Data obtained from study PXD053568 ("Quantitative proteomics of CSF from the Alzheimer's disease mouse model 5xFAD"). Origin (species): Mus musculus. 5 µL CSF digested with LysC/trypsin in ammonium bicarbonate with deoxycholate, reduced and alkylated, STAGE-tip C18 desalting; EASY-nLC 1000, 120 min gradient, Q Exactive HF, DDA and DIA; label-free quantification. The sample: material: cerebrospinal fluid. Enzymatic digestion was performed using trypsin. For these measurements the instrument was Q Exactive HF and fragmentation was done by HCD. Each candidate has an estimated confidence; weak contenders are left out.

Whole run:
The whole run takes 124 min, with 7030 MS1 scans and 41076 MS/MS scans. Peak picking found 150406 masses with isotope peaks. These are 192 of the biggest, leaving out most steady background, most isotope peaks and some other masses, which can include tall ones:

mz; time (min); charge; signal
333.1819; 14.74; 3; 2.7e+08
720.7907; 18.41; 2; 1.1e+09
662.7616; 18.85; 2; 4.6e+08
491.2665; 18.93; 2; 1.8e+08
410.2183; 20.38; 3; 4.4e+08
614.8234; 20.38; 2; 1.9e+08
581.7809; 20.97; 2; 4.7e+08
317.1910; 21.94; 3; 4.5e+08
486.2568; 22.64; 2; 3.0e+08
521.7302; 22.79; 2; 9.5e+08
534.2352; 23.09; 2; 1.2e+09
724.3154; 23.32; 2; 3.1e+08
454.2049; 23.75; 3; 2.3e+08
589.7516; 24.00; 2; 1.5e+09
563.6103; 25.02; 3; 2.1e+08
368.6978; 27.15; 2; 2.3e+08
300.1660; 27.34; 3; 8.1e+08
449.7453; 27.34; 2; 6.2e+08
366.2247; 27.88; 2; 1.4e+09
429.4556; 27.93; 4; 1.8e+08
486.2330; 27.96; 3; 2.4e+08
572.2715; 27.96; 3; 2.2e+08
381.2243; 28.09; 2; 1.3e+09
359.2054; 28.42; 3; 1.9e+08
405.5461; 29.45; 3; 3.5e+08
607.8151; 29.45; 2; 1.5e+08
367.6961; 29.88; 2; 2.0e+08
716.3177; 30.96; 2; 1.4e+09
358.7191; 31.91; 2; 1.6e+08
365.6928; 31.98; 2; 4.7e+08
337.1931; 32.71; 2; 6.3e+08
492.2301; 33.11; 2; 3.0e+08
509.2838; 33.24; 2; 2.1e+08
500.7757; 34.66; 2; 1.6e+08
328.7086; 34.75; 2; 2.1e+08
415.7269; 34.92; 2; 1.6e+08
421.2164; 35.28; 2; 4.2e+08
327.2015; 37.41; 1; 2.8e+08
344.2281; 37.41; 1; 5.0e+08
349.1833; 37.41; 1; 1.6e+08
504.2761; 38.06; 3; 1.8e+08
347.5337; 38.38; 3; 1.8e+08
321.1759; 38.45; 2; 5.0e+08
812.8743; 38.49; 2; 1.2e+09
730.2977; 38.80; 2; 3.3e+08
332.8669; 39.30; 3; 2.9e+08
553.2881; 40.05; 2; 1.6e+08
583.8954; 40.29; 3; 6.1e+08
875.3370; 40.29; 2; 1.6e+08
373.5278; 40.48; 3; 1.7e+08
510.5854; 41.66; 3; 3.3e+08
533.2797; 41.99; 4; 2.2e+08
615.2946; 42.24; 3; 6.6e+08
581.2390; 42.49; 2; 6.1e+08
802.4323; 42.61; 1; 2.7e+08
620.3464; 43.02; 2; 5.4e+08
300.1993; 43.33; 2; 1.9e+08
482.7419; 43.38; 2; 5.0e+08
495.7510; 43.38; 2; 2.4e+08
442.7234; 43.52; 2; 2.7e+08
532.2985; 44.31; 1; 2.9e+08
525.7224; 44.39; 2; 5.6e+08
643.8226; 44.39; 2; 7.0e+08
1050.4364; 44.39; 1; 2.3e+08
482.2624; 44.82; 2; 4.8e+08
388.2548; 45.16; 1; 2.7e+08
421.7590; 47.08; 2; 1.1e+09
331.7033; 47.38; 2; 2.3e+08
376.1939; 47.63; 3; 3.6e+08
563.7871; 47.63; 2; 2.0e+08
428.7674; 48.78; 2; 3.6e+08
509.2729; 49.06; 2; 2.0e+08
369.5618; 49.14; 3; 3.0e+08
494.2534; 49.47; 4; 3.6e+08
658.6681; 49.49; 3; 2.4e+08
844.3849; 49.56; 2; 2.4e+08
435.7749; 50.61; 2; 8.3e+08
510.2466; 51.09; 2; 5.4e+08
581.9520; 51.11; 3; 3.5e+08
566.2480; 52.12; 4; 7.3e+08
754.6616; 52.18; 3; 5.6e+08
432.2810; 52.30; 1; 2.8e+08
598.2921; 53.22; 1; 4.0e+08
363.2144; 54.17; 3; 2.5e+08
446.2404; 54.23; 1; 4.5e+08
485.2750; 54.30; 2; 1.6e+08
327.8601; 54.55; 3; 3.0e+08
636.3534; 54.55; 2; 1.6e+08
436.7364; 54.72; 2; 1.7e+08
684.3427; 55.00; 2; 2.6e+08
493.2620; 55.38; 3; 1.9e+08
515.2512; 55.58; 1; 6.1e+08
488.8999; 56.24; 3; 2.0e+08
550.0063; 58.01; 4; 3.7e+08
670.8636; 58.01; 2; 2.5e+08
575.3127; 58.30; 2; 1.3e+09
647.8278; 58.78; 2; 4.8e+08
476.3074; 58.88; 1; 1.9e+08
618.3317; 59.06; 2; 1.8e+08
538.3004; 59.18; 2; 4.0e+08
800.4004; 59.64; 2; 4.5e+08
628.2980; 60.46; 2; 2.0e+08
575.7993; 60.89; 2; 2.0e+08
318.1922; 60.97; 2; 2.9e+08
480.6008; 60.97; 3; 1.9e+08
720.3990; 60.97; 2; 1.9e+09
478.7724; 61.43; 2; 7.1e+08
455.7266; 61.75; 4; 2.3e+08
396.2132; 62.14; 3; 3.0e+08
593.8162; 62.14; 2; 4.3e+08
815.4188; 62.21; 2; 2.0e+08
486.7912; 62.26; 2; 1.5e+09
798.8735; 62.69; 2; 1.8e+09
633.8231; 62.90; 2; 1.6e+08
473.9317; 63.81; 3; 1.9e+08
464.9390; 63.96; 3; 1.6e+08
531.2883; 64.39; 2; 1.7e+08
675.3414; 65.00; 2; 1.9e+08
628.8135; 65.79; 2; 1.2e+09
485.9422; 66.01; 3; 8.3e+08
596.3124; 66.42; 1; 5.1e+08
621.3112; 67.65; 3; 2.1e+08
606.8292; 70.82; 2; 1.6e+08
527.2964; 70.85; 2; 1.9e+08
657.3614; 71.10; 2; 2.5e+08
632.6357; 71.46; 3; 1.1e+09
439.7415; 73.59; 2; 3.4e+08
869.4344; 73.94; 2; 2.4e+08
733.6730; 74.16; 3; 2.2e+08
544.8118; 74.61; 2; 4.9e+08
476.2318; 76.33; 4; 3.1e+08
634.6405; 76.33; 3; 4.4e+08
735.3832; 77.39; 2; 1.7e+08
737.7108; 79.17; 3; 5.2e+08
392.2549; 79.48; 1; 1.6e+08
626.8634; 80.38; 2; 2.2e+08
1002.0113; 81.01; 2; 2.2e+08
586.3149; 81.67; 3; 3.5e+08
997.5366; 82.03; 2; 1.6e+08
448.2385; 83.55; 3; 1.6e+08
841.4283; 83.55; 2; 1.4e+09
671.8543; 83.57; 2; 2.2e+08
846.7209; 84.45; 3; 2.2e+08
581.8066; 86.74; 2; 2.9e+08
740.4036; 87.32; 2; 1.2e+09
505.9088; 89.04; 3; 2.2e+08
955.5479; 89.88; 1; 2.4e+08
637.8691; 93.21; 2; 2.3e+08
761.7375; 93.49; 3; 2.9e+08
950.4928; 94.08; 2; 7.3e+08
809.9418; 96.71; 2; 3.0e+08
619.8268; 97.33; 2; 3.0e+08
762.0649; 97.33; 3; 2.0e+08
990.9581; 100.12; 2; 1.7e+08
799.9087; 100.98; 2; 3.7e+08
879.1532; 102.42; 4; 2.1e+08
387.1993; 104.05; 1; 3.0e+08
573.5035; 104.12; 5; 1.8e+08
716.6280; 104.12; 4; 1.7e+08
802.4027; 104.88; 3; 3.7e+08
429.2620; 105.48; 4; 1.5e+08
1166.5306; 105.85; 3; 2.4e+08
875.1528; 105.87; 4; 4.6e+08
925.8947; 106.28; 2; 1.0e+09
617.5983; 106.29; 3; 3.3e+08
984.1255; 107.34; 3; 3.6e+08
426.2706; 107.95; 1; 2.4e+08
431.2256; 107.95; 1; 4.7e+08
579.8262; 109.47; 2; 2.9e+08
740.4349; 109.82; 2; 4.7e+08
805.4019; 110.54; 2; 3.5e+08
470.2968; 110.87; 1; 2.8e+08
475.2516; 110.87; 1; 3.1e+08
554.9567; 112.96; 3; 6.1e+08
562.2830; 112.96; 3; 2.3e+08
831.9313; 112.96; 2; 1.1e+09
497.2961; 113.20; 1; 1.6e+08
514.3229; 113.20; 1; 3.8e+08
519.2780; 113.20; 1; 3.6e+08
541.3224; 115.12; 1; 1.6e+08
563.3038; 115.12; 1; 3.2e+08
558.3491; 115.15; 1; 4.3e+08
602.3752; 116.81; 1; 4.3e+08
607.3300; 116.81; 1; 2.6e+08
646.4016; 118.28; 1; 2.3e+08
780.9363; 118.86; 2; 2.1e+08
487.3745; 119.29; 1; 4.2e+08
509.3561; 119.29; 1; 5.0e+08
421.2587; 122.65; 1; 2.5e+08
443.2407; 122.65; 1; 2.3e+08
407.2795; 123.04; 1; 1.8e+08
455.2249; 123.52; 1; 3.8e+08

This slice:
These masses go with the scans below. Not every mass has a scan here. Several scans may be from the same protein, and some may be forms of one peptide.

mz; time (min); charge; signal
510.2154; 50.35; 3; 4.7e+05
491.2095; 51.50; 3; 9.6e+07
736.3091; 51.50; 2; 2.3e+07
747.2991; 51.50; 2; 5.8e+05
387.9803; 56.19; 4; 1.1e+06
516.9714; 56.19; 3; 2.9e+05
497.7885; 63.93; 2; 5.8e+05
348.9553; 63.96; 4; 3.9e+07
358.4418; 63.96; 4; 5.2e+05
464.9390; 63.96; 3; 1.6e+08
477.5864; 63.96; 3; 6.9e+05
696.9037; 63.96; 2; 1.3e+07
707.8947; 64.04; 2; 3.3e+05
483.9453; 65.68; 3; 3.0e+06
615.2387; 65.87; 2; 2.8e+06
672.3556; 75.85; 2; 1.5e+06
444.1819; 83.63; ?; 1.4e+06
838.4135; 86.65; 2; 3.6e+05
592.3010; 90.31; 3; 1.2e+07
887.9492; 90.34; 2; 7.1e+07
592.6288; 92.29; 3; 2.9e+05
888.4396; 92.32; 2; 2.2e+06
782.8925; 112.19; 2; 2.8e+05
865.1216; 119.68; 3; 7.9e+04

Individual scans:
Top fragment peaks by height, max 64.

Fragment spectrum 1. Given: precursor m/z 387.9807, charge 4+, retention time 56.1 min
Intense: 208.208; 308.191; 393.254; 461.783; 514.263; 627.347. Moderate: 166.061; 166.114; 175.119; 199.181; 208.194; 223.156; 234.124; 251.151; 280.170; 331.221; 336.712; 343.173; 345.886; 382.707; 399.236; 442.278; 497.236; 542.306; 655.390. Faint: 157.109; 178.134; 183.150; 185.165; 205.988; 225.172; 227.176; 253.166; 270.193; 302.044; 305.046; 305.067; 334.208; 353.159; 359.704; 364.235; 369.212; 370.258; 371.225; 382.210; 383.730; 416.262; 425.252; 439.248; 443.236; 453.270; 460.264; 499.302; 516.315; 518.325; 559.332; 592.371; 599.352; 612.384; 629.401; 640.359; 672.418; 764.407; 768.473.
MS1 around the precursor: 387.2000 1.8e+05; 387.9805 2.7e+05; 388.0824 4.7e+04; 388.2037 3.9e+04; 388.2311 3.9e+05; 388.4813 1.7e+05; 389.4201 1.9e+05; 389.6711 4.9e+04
Fragment matches: {"y(1)": 175.119, "y(2)": 331.221, "y(2)++": 166.114, "y(3)": 460.264, "y(4)": 559.332, "y(4)++": 280.170, "y(5)": 672.418, "y(5)++": 336.712, "y(6)++": 393.254, "y(7)++": 461.783, "y(7)+++": 308.191, "y(8)++": 518.325, "y(8)+++": 345.886, "y(10)++": 640.359, "b(2)": 270.193, "b(3)": 399.236, "b(4)": 514.263, "b(5)": 627.347, "b(6)": 764.407, "b(6)++": 382.707, "b(7)++": 439.248, "y(1)-H2O": 157.109, "y(3)-NH3": 443.236, "y(4)-NH3": 542.306, "y(5)-NH3": 655.390, "y(6)-NH3": 768.473, "y(7)-NH3++": 453.270, "b(2)-NH3": 253.166, "b(3)-NH3": 382.210, "b(4)-NH3": 497.236, "a(5)": 599.352, "int(LL-CO)": 199.181, "int(LH-CO)": 223.156, "int(LL)": 227.176, "int(LH)": 251.151, "int(LHL)": 364.235}
Peptide call: RIEDLHLLVERR
Match probability: 0.99
Alternative assignments: none found
From: Autotaxin (Enpp2, Q9R1E6)

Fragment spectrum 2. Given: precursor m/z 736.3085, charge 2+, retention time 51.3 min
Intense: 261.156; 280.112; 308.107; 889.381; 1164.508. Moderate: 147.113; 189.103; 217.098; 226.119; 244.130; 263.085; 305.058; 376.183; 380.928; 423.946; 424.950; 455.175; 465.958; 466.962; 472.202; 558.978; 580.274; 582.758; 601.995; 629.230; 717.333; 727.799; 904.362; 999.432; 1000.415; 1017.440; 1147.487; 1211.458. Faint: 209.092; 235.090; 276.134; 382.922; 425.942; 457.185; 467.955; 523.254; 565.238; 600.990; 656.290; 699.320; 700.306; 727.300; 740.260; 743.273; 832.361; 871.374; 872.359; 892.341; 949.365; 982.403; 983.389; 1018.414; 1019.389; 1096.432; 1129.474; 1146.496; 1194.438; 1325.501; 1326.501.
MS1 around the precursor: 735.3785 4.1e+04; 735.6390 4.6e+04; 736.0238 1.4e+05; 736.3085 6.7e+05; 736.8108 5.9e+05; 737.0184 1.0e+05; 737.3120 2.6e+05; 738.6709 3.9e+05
Fragment matches: {"y(1)": 147.113, "y(2)": 261.156, "y(3)": 376.183, "y(4)": 523.254, "y(5)": 580.274, "y(6)": 717.333, "y(7)": 832.361, "y(8)": 889.381, "y(9)": 1017.440, "y(10)": 1164.508, "y(10)++": 582.758, "y(11)++": 656.290, "b(2)": 308.107, "b(3)": 455.175, "b(7)": 892.341, "b(8)": 949.365, "b(9)": 1096.432, "b(10)": 1211.458, "b(11)": 1325.501, "y(2)-NH3": 244.130, "y(6)-H2O": 699.320, "y(6)-NH3": 700.306, "y(8)-H2O": 871.374, "y(8)-NH3": 872.359, "y(9)-H2O": 999.432, "y(9)-NH3": 1000.415, "y(10)-H2O": 1146.496, "y(10)-NH3": 1147.487, "b(10)-NH3": 1194.438, "a(2)": 280.112, "prec-H2O++": 727.300, "prec-NH3++": 727.799, "int(FQ)": 276.134, "int(DHGF)": 457.185, "b(11) isotope": 1326.501}
Peptide call: C[Carbamidomethyl]FFQGDHGFDNK
Match probability: 0.99
Alternative assignments: none found
From: Autotaxin (Enpp2, Q9R1E6)

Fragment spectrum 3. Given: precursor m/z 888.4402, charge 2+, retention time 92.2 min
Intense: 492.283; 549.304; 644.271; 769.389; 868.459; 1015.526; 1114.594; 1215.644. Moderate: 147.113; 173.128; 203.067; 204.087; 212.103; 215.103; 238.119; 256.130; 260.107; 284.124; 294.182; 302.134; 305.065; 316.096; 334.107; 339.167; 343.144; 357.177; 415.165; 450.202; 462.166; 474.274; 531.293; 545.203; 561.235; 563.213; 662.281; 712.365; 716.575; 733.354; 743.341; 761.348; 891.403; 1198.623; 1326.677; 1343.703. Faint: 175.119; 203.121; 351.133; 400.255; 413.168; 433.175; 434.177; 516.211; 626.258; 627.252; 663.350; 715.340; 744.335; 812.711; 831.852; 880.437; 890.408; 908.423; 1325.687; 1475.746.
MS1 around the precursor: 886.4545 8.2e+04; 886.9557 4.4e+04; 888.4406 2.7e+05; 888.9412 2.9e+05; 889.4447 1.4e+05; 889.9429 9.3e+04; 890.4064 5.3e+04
Fragment matches: {"y(1)": 147.113, "y(2)": 294.182, "y(4)": 492.283, "y(5)": 549.304, "y(6)": 712.365, "y(7)": 769.389, "y(8)": 868.459, "y(9)": 1015.526, "y(10)": 1114.594, "y(11)": 1215.644, "y(12)": 1343.703, "b(2)": 215.103, "b(3)": 302.134, "b(4)": 433.175, "b(5)": 561.235, "b(6)": 662.281, "b(7)": 761.348, "b(8)": 908.423, "y(4)-H2O": 474.274, "y(5)-H2O": 531.293, "y(11)-NH3": 1198.623, "y(12)-H2O": 1325.687, "y(12)-NH3": 1326.677, "y(12)-H2O++": 663.350, "b(3)-H2O": 284.124, "b(4)-H2O": 415.165, "b(6)-H2O": 644.271, "b(7)-H2O": 743.341, "b(8)-H2O": 890.408, "a(7)": 733.354, "int(N[Deamidated]S)": 203.067, "int(GPT-H2O)": 238.119, "int(GPT)": 256.130, "int(MQ)": 260.107, "int(N[Deamidated]SM-H2O)": 316.096, "int(N[Deamidated]SM)": 334.107, "int(N[Deamidated]SMQ)": 462.166}
Peptide call: VN[Deamidated]SMQTVFVGYGPTFK
Match probability: 0.98
Alternative assignments: none found
From: Autotaxin (Enpp2, Q9R1E6)

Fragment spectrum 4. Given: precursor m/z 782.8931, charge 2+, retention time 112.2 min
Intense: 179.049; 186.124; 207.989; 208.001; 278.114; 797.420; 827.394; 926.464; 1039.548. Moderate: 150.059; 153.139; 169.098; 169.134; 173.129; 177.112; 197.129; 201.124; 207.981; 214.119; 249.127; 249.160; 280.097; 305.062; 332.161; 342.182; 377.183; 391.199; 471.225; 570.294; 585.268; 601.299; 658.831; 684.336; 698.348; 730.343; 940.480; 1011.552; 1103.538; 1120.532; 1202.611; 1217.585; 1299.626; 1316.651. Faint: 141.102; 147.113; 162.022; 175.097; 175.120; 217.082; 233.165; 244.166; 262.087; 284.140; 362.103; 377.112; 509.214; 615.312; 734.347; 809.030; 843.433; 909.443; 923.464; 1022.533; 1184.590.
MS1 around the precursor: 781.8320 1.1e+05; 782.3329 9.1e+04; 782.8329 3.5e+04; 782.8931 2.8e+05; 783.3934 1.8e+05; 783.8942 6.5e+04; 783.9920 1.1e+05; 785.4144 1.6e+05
Fragment matches: {"y(1)": 150.059, "y(2)": 249.127, "b(2)": 197.129, "b(5)": 570.294, "b(6)": 684.336, "b(7)": 797.420, "b(8)": 926.464, "b(9)": 1039.548, "b(10)": 1202.611, "b(11)": 1316.651, "b(8)-NH3": 909.443, "b(11)-NH3": 1299.626, "a(2)": 169.134, "a(9)": 1011.552, "int(PPF)": 342.182, "int(YNV)": 377.183, "int(LYN)": 391.199, "int(PPFE)": 471.225, "int(PPFEN)": 585.268, "int(PFENI)": 601.299, "int(PPFENI)": 698.348, "int(PFENIE)": 730.343}
Peptide call: VPPFENIELYNVM
Match probability: 0.99
Alternative assignments: none found
From: Autotaxin (Enpp2, Q9R1E6)

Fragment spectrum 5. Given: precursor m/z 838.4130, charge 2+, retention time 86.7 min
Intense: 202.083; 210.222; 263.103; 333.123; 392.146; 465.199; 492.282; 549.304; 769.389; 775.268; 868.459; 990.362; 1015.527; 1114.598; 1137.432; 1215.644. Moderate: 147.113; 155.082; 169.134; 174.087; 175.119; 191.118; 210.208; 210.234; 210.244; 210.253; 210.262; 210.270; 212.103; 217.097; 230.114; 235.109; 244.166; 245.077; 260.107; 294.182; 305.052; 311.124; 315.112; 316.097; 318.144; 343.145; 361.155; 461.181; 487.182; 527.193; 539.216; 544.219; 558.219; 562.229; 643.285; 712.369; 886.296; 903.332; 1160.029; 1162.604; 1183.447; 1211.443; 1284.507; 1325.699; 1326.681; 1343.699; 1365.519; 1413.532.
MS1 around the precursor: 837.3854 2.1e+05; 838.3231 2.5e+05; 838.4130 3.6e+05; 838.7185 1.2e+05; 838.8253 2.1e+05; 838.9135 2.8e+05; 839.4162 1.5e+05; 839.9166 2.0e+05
Against scan 3, the neutral mass is about 100.05 Da lighter. The peaks in common include scan 3's y(5), y(6), y(7), y(8), y(9), y(10), y(11) and y(12). Moved by the same mass: that scan's b(3) to 202.083 (b(2) here), b(4) to 333.123 (b(3) here), b(5) to 461.181 (b(4) here), b(6) to 562.229 (b(5) here).
Fragment matches: {"y(1)": 147.113, "y(2)": 294.182, "y(4)": 492.282, "y(5)": 549.304, "y(6)": 712.369, "y(7)": 769.389, "y(8)": 868.459, "y(9)": 1015.527, "y(10)": 1114.598, "y(11)": 1215.644, "y(12)": 1343.699, "b(2)": 202.083, "b(3)": 333.123, "b(4)": 461.181, "b(5)": 562.229, "y(12)-H2O": 1325.699, "y(12)-NH3": 1326.681, "b(3)-H2O": 315.112, "b(3)-NH3": 316.097, "b(5)-H2O": 544.219, "b(6)-H2O": 643.285, "a(2)": 174.087, "int(GP)": 155.082, "int(QT-H2O)": 212.103, "int(QT)": 230.114, "int(MQ)": 260.107, "int(YGP)": 318.144, "int(MQT-H2O)": 343.145, "int(MQT)": 361.155}
Peptide call: NSMQTVFVGYGPTFK
Match probability: 0.99
Alternative assignments: none found
From: Autotaxin (Enpp2, Q9R1E6)

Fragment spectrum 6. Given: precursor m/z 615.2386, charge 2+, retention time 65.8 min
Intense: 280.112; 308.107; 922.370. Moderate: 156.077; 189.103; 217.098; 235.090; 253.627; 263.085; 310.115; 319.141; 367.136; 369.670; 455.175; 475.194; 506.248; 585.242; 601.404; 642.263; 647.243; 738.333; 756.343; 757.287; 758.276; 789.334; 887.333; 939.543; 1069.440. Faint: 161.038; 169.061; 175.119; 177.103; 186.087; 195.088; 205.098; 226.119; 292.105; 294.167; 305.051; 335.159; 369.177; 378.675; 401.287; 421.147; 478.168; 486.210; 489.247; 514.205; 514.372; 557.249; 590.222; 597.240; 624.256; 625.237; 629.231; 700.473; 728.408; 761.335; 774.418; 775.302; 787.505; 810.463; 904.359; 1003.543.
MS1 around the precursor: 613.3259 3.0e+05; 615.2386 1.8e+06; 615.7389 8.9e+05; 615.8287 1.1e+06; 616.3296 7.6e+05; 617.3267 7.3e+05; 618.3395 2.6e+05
Relative to scan 2, this peptide measures about 242.14 Da lighter. The peaks in common include scan 2's b(2) and b(3). Shifted by that mass: that scan's y(6) to 475.194 (y(4) here), y(7) to 590.222 (y(5) here), y(8) to 647.243 (y(6) here), y(9) to 775.302 (y(7) here), y(10) to 922.370 (y(8) here).
Fragment matches: {"y(4)": 475.194, "y(5)": 590.222, "y(6)": 647.243, "y(7)": 775.302, "y(8)": 922.370, "y(9)": 1069.440, "b(2)": 308.107, "b(3)": 455.175, "y(6)-H2O": 629.231, "y(7)-H2O": 757.287, "y(7)-NH3": 758.276, "y(8)-H2O": 904.359, "a(2)": 280.112, "int(GF-CO)": 177.103, "int(QG)": 186.087, "int(HG)": 195.088, "int(GF)": 205.098, "int(GDH)": 310.115, "int(GDHG)": 367.136}
Peptide call: C[Carbamidomethyl]FFQGDHGFD
Match probability: 0.99
Alternative assignments: none found
From: Autotaxin (Enpp2, Q9R1E6)

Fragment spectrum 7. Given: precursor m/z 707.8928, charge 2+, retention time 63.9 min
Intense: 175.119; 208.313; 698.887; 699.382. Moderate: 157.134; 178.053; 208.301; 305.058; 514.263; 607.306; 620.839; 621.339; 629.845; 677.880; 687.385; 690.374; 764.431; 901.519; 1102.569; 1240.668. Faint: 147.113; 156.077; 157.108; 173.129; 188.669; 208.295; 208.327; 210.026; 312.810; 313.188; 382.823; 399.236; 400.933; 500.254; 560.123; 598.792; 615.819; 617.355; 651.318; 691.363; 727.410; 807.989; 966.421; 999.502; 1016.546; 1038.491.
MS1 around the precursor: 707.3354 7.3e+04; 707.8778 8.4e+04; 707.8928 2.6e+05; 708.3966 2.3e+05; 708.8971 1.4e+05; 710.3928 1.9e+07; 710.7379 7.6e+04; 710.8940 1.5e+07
Fragment matches: {"y(1)": 175.119, "y(7)": 901.519, "y(8)": 1016.546, "y(10)++": 629.845, "b(3)": 399.236, "b(4)": 514.263, "b(10)": 1240.668, "b(10)++": 620.839, "y(1)-H2O": 157.108, "prec-H2O++": 698.887, "prec-NH3++": 699.382, "b(10)++ isotope": 621.339}
Peptide call: RIEDLHLLVER and a sodium ion in place of a proton (+21.982 Da), position not fixed by the fragments
Match probability: 0.25
Alternative assignments: none found
From: Autotaxin (Enpp2, Q9R1E6), if the peptide is right

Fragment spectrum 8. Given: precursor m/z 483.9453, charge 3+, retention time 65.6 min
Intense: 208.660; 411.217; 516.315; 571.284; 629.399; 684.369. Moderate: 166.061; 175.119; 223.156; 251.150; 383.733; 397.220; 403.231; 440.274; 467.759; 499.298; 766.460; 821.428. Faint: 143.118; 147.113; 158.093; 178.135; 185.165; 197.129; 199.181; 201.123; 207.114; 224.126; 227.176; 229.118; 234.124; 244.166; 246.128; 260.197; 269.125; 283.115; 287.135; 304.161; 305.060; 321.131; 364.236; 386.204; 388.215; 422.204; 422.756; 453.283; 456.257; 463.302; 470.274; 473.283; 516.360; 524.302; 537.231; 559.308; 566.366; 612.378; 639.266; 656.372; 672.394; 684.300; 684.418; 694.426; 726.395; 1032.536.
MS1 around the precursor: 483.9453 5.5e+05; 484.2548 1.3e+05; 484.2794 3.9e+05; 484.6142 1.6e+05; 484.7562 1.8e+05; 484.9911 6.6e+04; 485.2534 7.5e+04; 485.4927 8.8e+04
Fragment matches: {"y(1)": 175.119, "y(2)": 304.161, "y(3)": 403.231, "y(4)": 516.315, "y(5)": 629.399, "y(6)": 766.460, "y(6)++": 383.733, "y(7)++": 440.274, "b(3)": 456.257, "b(4)": 571.284, "b(5)": 684.369, "b(6)": 821.428, "b(6)++": 411.217, "b(7)++": 467.759, "b(8)++": 524.302, "y(1)-NH3": 158.093, "y(2)-NH3": 287.135, "y(3)-NH3": 386.204, "y(5)-NH3": 612.378, "a(5)": 656.372, "int(LL-CO)": 199.181, "int(DL-CO)": 201.123, "int(LH-CO)": 223.156, "int(LL)": 227.176, "int(DL)": 229.118, "int(LH)": 251.150, "int(LHL)": 364.236, "int(HLLV)": 463.302}
Peptide call: [Carbamidomethyl]-RIEDLHLLVER
Match probability: 0.45
Alternative assignments: RIE[Carbamidomethyl]DLHLLVER, probability 0.20
From: Autotaxin (Enpp2, Q9R1E6), if the peptide is right

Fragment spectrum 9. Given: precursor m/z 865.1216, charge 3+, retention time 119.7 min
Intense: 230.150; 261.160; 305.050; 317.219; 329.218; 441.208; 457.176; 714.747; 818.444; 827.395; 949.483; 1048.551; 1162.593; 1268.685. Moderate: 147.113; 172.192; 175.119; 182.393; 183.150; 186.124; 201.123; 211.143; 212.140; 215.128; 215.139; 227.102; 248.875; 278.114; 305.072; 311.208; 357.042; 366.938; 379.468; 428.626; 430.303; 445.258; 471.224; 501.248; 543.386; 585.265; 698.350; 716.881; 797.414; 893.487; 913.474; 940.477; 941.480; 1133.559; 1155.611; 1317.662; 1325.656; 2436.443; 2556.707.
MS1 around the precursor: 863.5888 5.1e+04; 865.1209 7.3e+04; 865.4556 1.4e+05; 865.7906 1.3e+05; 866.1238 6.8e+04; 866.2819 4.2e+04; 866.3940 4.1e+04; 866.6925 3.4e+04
Fragment matches: {"y(1)": 147.113, "y(3)": 317.219, "y(4)": 430.303, "y(5)": 543.386, "y(7)": 818.444, "y(8)": 949.483, "y(9)": 1048.551, "y(10)": 1162.593, "y(11)": 1325.656, "b(2)": 230.150, "b(3)": 329.218, "b(8)": 913.474, "b(10)": 1155.611, "b(11)": 1268.685, "b(2)-H2O": 212.140, "b(3)-H2O": 311.208, "int(YN)": 278.114, "int(PPFE)": 471.224, "int(PPFEN)": 585.265, "int(PPFENI)": 698.350}
Peptide call: TKVPPFENIELYNVMC[Carbamidomethyl]DLLGLK
Match probability: 0.99
Alternative assignments: none found
From: Autotaxin (Enpp2, Q9R1E6)

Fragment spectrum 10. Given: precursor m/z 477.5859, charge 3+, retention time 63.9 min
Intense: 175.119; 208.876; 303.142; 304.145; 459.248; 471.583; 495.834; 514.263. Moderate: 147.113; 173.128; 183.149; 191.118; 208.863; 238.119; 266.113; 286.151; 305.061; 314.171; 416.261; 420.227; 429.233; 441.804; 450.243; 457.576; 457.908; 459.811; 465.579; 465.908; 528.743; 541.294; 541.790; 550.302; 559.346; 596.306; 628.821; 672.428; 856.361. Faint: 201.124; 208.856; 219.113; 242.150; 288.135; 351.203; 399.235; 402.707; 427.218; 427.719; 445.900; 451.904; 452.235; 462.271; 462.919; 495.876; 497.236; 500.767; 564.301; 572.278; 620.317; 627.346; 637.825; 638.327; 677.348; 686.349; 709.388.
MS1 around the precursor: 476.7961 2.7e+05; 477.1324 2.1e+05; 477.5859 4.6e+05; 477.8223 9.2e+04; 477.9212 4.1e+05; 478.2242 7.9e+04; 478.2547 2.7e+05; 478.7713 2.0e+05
Relative to scan 1, the neutral mass is about 118.16 Da lighter. The peaks in common include scan 1's b(3), b(4), b(5) and y(1). Shifted by that mass, divided by the ion's charge: scan 1's y(7)++ to 402.707 (y(6)++ here), y(8)++ to 459.248 (y(7)++ here).
Fragment matches: {"y(1)": 175.119, "y(6)++": 402.707, "y(7)++": 459.248, "y(10)++": 637.825, "b(3)": 399.235, "b(4)": 514.263, "b(5)": 627.346, "b(10)++": 628.821, "y(7)-H2O++": 450.243, "y(9)-H2O++": 572.278, "b(3)-H2O++": 191.118, "b(4)-NH3": 497.236, "prec-H2O+++": 471.583, "y(10)++ isotope": 638.327}
Peptide call: RIEDLHLLVER + a calcium ion in place of two protons (+37.947 Da) (site open)
Match probability: 0.90
Alternative assignments: none found
From: Autotaxin (Enpp2, Q9R1E6)

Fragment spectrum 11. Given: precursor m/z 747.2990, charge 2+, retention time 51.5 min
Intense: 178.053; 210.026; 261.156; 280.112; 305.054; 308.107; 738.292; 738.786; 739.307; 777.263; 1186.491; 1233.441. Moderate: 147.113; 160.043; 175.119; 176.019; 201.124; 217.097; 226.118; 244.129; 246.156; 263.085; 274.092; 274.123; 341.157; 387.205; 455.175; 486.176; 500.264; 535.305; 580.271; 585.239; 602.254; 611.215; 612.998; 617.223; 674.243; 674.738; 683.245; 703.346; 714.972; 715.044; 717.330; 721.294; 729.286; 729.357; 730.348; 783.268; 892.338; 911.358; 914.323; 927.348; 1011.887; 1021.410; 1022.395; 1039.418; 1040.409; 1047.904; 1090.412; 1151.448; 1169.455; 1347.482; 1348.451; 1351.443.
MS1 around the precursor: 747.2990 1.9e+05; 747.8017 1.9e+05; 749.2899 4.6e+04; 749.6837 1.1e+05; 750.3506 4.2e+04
Compared with scan 2, the neutral mass is about 21.98 Da heavier. Shared peaks include scan 2's b(2), b(3), y(1), y(2), y(5) and y(6). Moved by the same mass: scan 2's b(7) to 914.323, b(10) to 1233.441, b(11) to 1347.482, y(8) to 911.358, y(9) to 1039.418.
Fragment matches: {"y(1)": 147.113, "y(2)": 261.156, "y(5)": 580.271, "y(6)": 717.330, "y(8)": 911.358, "y(9)": 1039.418, "y(10)": 1186.491, "b(2)": 308.107, "b(3)": 455.175, "b(6)": 777.263, "b(7)": 914.323, "b(8)++": 486.176, "b(10)": 1233.441, "b(10)++": 617.223, "b(11)": 1347.482, "b(11)++": 674.243, "y(2)-NH3": 244.129, "y(9)-H2O": 1021.410, "y(9)-NH3": 1022.395, "y(10)-NH3": 1169.455, "y(10)-NH3++": 585.239, "a(2)": 280.112, "prec-H2O++": 738.292, "prec-NH3++": 738.786, "b(11)++ isotope": 674.738}
Peptide call: C[Carbamidomethyl]FFQGDHGFDNK and a sodium ion in place of a proton (+21.982 Da), position not fixed by the fragments
Match probability: 0.90
Alternative assignments: none found
From: Autotaxin (Enpp2, Q9R1E6)

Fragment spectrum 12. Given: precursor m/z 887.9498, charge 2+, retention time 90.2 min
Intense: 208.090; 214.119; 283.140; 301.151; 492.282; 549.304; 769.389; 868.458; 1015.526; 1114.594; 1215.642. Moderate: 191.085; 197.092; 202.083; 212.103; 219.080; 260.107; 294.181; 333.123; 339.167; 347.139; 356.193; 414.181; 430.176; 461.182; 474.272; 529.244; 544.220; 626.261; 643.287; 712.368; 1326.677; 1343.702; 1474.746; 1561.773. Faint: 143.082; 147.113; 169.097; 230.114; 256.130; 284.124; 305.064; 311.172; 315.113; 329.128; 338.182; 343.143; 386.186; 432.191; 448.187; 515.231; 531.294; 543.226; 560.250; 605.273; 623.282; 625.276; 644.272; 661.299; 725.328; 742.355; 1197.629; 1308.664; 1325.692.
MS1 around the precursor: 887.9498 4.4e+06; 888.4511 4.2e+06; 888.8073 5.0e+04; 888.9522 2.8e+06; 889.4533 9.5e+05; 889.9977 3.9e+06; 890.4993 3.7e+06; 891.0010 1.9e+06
Relative to scan 3, this peptide measures about 0.98 Da lighter. The peaks in common include scan 3's y(5), y(6), y(7), y(8), y(9), y(10), y(11) and y(12). Moved by the same mass: scan 3's b(2) to 214.119, b(3) to 301.151, b(4) to 432.191, b(5) to 560.250, b(6) to 661.299.
Fragment matches: {"y(1)": 147.113, "y(2)": 294.181, "y(4)": 492.282, "y(5)": 549.304, "y(6)": 712.368, "y(7)": 769.389, "y(8)": 868.458, "y(9)": 1015.526, "y(10)": 1114.594, "y(11)": 1215.642, "y(12)": 1343.702, "y(13)": 1474.746, "y(14)": 1561.773, "b(2)": 214.119, "b(3)": 301.151, "b(4)": 432.191, "b(5)": 560.250, "b(6)": 661.299, "y(4)-H2O": 474.272, "y(5)-H2O": 531.294, "y(11)-H2O": 1197.629, "y(12)-H2O": 1325.692, "y(12)-NH3": 1326.677, "b(2)-NH3": 197.092, "b(3)-H2O": 283.140, "b(3)-NH3": 284.124, "b(4)-H2O": 414.181, "b(5)-NH3": 543.226, "b(6)-H2O": 643.287, "b(6)-NH3": 644.272, "b(7)-H2O": 742.355, "int(SM-CO)": 191.085, "int(NS)": 202.083, "int(QT-H2O)": 212.103, "int(SM)": 219.080, "int(QT)": 230.114, "int(GPT)": 256.130, "int(MQ)": 260.107, "int(NSM-H2O)": 315.113, "int(SMQ-H2O)": 329.128, "int(NSM)": 333.123, "int(SMQ)": 347.139, "int(SMQT)": 448.187, "int(NSMQ)": 461.182}
Peptide call: VNSMQTVFVGYGPTFK
Match probability: 0.99
Alternative assignments: none found
From: Autotaxin (Enpp2, Q9R1E6)

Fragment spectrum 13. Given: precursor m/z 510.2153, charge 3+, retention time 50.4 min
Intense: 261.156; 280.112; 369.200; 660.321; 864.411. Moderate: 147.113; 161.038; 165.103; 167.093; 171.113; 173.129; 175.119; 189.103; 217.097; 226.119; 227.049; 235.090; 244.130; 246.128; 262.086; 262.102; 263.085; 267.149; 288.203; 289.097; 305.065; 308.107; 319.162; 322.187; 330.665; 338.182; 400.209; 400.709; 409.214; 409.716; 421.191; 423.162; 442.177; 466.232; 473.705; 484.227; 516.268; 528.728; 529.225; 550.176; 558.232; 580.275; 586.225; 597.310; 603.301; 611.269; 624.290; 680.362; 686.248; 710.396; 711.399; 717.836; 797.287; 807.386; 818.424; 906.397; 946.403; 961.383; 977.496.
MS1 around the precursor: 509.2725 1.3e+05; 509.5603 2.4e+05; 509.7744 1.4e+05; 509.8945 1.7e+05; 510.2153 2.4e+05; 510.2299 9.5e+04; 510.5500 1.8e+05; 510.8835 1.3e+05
Fragment matches: {"y(1)": 147.113, "y(2)": 261.156, "y(5)": 580.275, "y(8)": 946.403, "y(8)++": 473.705, "y(10)++": 611.269, "b(2)": 308.107, "y(2)-NH3": 244.130, "y(9)-H2O++": 528.728, "y(9)-NH3++": 529.225, "a(2)": 280.112}
Peptide call: C[Carbamidomethyl]FFQGDH[Carbamidomethyl]GFDNK
Match probability: 0.30
Alternative assignments: none found
From: Autotaxin (Enpp2, Q9R1E6), if the peptide is right

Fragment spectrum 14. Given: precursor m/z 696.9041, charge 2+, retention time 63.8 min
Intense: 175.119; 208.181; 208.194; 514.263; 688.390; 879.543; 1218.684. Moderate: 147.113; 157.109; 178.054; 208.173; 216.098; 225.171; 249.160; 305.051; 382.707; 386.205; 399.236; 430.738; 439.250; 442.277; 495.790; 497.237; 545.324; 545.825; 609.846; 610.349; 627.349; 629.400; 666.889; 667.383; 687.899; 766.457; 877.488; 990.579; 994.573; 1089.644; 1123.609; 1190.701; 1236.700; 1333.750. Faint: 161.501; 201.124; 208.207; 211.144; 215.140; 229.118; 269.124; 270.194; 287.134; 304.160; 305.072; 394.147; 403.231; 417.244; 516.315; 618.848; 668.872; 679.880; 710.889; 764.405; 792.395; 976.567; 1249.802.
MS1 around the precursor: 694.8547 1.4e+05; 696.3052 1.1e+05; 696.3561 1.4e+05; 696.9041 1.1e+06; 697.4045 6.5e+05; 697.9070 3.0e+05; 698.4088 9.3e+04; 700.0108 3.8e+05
Against scan 10, this peptide measures about 37.94 Da lighter. Recurring here: that scan's b(3), b(4), b(5) and y(1). Moved by the same mass, divided by the ion's charge: that scan's b(10)++ to 609.846, y(10)++ to 618.848.
Fragment matches: {"y(1)": 175.119, "y(2)": 304.160, "y(3)": 403.231, "y(4)": 516.315, "y(5)": 629.400, "y(6)": 766.457, "y(7)": 879.543, "y(8)": 994.573, "y(9)": 1123.609, "y(10)": 1236.700, "y(10)++": 618.848, "b(2)": 270.194, "b(3)": 399.236, "b(4)": 514.263, "b(5)": 627.349, "b(6)": 764.405, "b(6)++": 382.707, "b(7)": 877.488, "b(7)++": 439.250, "b(8)": 990.579, "b(8)++": 495.790, "b(9)": 1089.644, "b(9)++": 545.324, "b(10)": 1218.684, "b(10)++": 609.846, "y(1)-H2O": 157.109, "y(2)-NH3": 287.134, "y(3)-NH3": 386.205, "y(8)-H2O": 976.567, "b(4)-NH3": 497.237, "b(7)-NH3++": 430.738, "prec-H2O++": 687.899, "prec-NH3++": 688.390, "int(DL-CO)": 201.124, "int(DL)": 229.118, "b(9)++ isotope": 545.825, "b(10)++ isotope": 610.349}
Peptide call: RIEDLHLLVER
Match probability: 0.99
Alternative assignments: none found
From: Autotaxin (Enpp2, Q9R1E6)

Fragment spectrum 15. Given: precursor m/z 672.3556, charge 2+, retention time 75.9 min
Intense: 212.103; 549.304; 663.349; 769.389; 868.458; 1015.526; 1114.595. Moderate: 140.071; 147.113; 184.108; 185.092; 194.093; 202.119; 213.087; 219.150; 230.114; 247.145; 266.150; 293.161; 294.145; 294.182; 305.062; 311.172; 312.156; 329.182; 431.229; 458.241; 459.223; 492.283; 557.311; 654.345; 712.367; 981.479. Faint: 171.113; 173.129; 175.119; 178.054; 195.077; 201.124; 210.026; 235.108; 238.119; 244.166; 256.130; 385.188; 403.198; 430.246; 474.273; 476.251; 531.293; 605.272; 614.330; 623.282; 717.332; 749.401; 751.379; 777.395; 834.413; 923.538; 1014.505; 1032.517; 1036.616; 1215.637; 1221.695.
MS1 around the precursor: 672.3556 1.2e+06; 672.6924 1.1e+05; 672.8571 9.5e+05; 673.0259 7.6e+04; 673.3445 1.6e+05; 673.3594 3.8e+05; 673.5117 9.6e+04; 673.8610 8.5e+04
Compared with scan 5, this peptide measures about 332.11 Da lighter. Shared peaks include scan 5's y(4), y(5), y(6), y(7), y(8), y(9), y(10) and y(11). Moved by the same mass: that scan's b(5) to 230.114 (b(2) here).
Fragment matches: {"y(1)": 147.113, "y(2)": 294.182, "y(4)": 492.283, "y(5)": 549.304, "y(6)": 712.367, "y(7)": 769.389, "y(8)": 868.458, "y(9)": 1015.526, "y(10)": 1114.595, "y(11)": 1215.637, "b(2)": 230.114, "b(3)": 329.182, "b(4)": 476.251, "y(4)-H2O": 474.273, "y(5)-H2O": 531.293, "y(7)-H2O": 751.379, "b(2)-H2O": 212.103, "b(2)-NH3": 213.087, "b(3)-H2O": 311.172, "b(3)-NH3": 312.156, "b(4)-H2O": 458.241, "b(4)-NH3": 459.223, "b(5)-H2O": 557.311, "b(6)-H2O": 614.330, "b(7)-H2O": 777.395, "b(8)-H2O": 834.413, "b(10)-H2O": 1032.517, "a(2)": 202.119, "prec-H2O++": 663.349, "int(TV-CO)": 173.129, "int(TV)": 201.124, "int(VF-CO)": 219.150, "int(GPT-H2O)": 238.119, "int(VF)": 247.145, "int(GPT)": 256.130, "int(GPTF)": 403.198}
Peptide call: QTVFVGYGPTFK
Match probability: 0.99
Alternative assignments: none found
From: Autotaxin (Enpp2, Q9R1E6)

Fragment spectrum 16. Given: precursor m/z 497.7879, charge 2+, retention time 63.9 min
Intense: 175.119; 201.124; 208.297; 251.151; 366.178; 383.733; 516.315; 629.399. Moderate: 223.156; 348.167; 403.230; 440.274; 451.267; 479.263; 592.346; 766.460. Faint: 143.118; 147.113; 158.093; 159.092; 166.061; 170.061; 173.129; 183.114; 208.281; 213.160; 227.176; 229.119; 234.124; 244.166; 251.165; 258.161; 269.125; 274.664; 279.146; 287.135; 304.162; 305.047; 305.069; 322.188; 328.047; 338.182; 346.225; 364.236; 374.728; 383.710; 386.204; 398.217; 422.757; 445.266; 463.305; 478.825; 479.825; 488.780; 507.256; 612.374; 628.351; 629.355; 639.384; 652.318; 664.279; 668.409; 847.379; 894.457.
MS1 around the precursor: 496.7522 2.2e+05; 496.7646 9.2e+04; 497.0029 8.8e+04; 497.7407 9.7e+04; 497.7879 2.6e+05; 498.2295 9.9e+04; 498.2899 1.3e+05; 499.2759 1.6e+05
Compared with scan 14, the neutral mass is about 398.23 Da lighter. The two peak together, so the shorter may have broken off the longer in the ion source. Shared peaks include that scan's y(1), y(2), y(3), y(4), y(5) and y(6). Moved by the same mass: scan 14's b(5) to 229.119 (b(2) here), b(6) to 366.178 (b(3) here), b(7) to 479.263 (b(4) here), b(8) to 592.346 (b(5) here).
Fragment matches: {"y(1)": 175.119, "y(2)": 304.162, "y(3)": 403.230, "y(4)": 516.315, "y(5)": 629.399, "y(6)": 766.460, "y(6)++": 383.733, "y(7)++": 440.274, "b(2)": 229.119, "b(3)": 366.178, "b(4)": 479.263, "b(5)": 592.346, "y(1)-NH3": 158.093, "y(2)-NH3": 287.135, "y(3)-NH3": 386.204, "y(5)-NH3": 612.374, "y(6)-H2O++": 374.728, "b(3)-H2O": 348.167, "a(2)": 201.124, "a(3)": 338.182, "a(4)": 451.267, "prec-H2O++": 488.780, "int(LV)": 213.160, "int(LH-CO)": 223.156, "int(LL)": 227.176, "int(LH)": 251.151, "int(LHL)": 364.236, "int(HLLV)": 463.305}
Peptide call: DLHLLVER
Match probability: 0.99
Alternative assignments: none found
From: Autotaxin (Enpp2, Q9R1E6)

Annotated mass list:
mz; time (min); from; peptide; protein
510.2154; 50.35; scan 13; C[Carbamidomethyl]FFQGDH[Carbamidomethyl]GFDNK (only a guess); Enpp2, if the peptide is right
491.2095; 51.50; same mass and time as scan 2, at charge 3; C[Carbamidomethyl]FFQGDHGFDNK; Enpp2
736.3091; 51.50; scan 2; C[Carbamidomethyl]FFQGDHGFDNK; Enpp2
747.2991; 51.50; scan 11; C[Carbamidomethyl]FFQGDHGFDNK and a sodium ion in place of a proton (+21.982 Da), position not fixed by the fragments; Enpp2
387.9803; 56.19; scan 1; RIEDLHLLVERR; Enpp2
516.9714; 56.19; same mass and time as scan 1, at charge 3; RIEDLHLLVERR; Enpp2
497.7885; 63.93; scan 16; DLHLLVER; Enpp2
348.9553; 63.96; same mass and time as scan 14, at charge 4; RIEDLHLLVER; Enpp2
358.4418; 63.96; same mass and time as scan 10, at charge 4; RIEDLHLLVER with a calcium ion in place of two protons (+37.947 Da) (unlocalised); Enpp2
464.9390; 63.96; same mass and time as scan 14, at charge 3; RIEDLHLLVER; Enpp2
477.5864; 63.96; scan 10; RIEDLHLLVER with a calcium ion in place of two protons (+37.947 Da); the site is not settled; Enpp2
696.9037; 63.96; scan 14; RIEDLHLLVER; Enpp2
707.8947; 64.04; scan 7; RIEDLHLLVER + a sodium ion in place of a proton (+21.982 Da) (site open) (only a guess); Enpp2, if the peptide is right
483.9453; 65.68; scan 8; [Carbamidomethyl]-RIEDLHLLVER (only a guess); Enpp2, if the peptide is right
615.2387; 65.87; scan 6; C[Carbamidomethyl]FFQGDHGFD; Enpp2
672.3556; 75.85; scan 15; QTVFVGYGPTFK; Enpp2
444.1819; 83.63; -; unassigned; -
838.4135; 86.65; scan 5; NSMQTVFVGYGPTFK; Enpp2
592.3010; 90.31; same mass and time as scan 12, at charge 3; VNSMQTVFVGYGPTFK; Enpp2
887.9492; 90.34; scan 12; VNSMQTVFVGYGPTFK; Enpp2
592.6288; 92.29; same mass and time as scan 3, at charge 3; VN[Deamidated]SMQTVFVGYGPTFK; Enpp2
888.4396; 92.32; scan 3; VN[Deamidated]SMQTVFVGYGPTFK; Enpp2
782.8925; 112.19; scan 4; VPPFENIELYNVM; Enpp2
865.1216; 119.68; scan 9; TKVPPFENIELYNVMC[Carbamidomethyl]DLLGLK; Enpp2

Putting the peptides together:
- Scans 1, 2, 3, 4, 5, 6, 9, 10, 11, 12, 14, 15 and 16: 10 peptides of Autotaxin (Enpp2, Q9R1E6). These scans cover residues 439-450, 468-495 and 498-519 of its 862 residues. Scans 7, 8 and 13 may belong here too.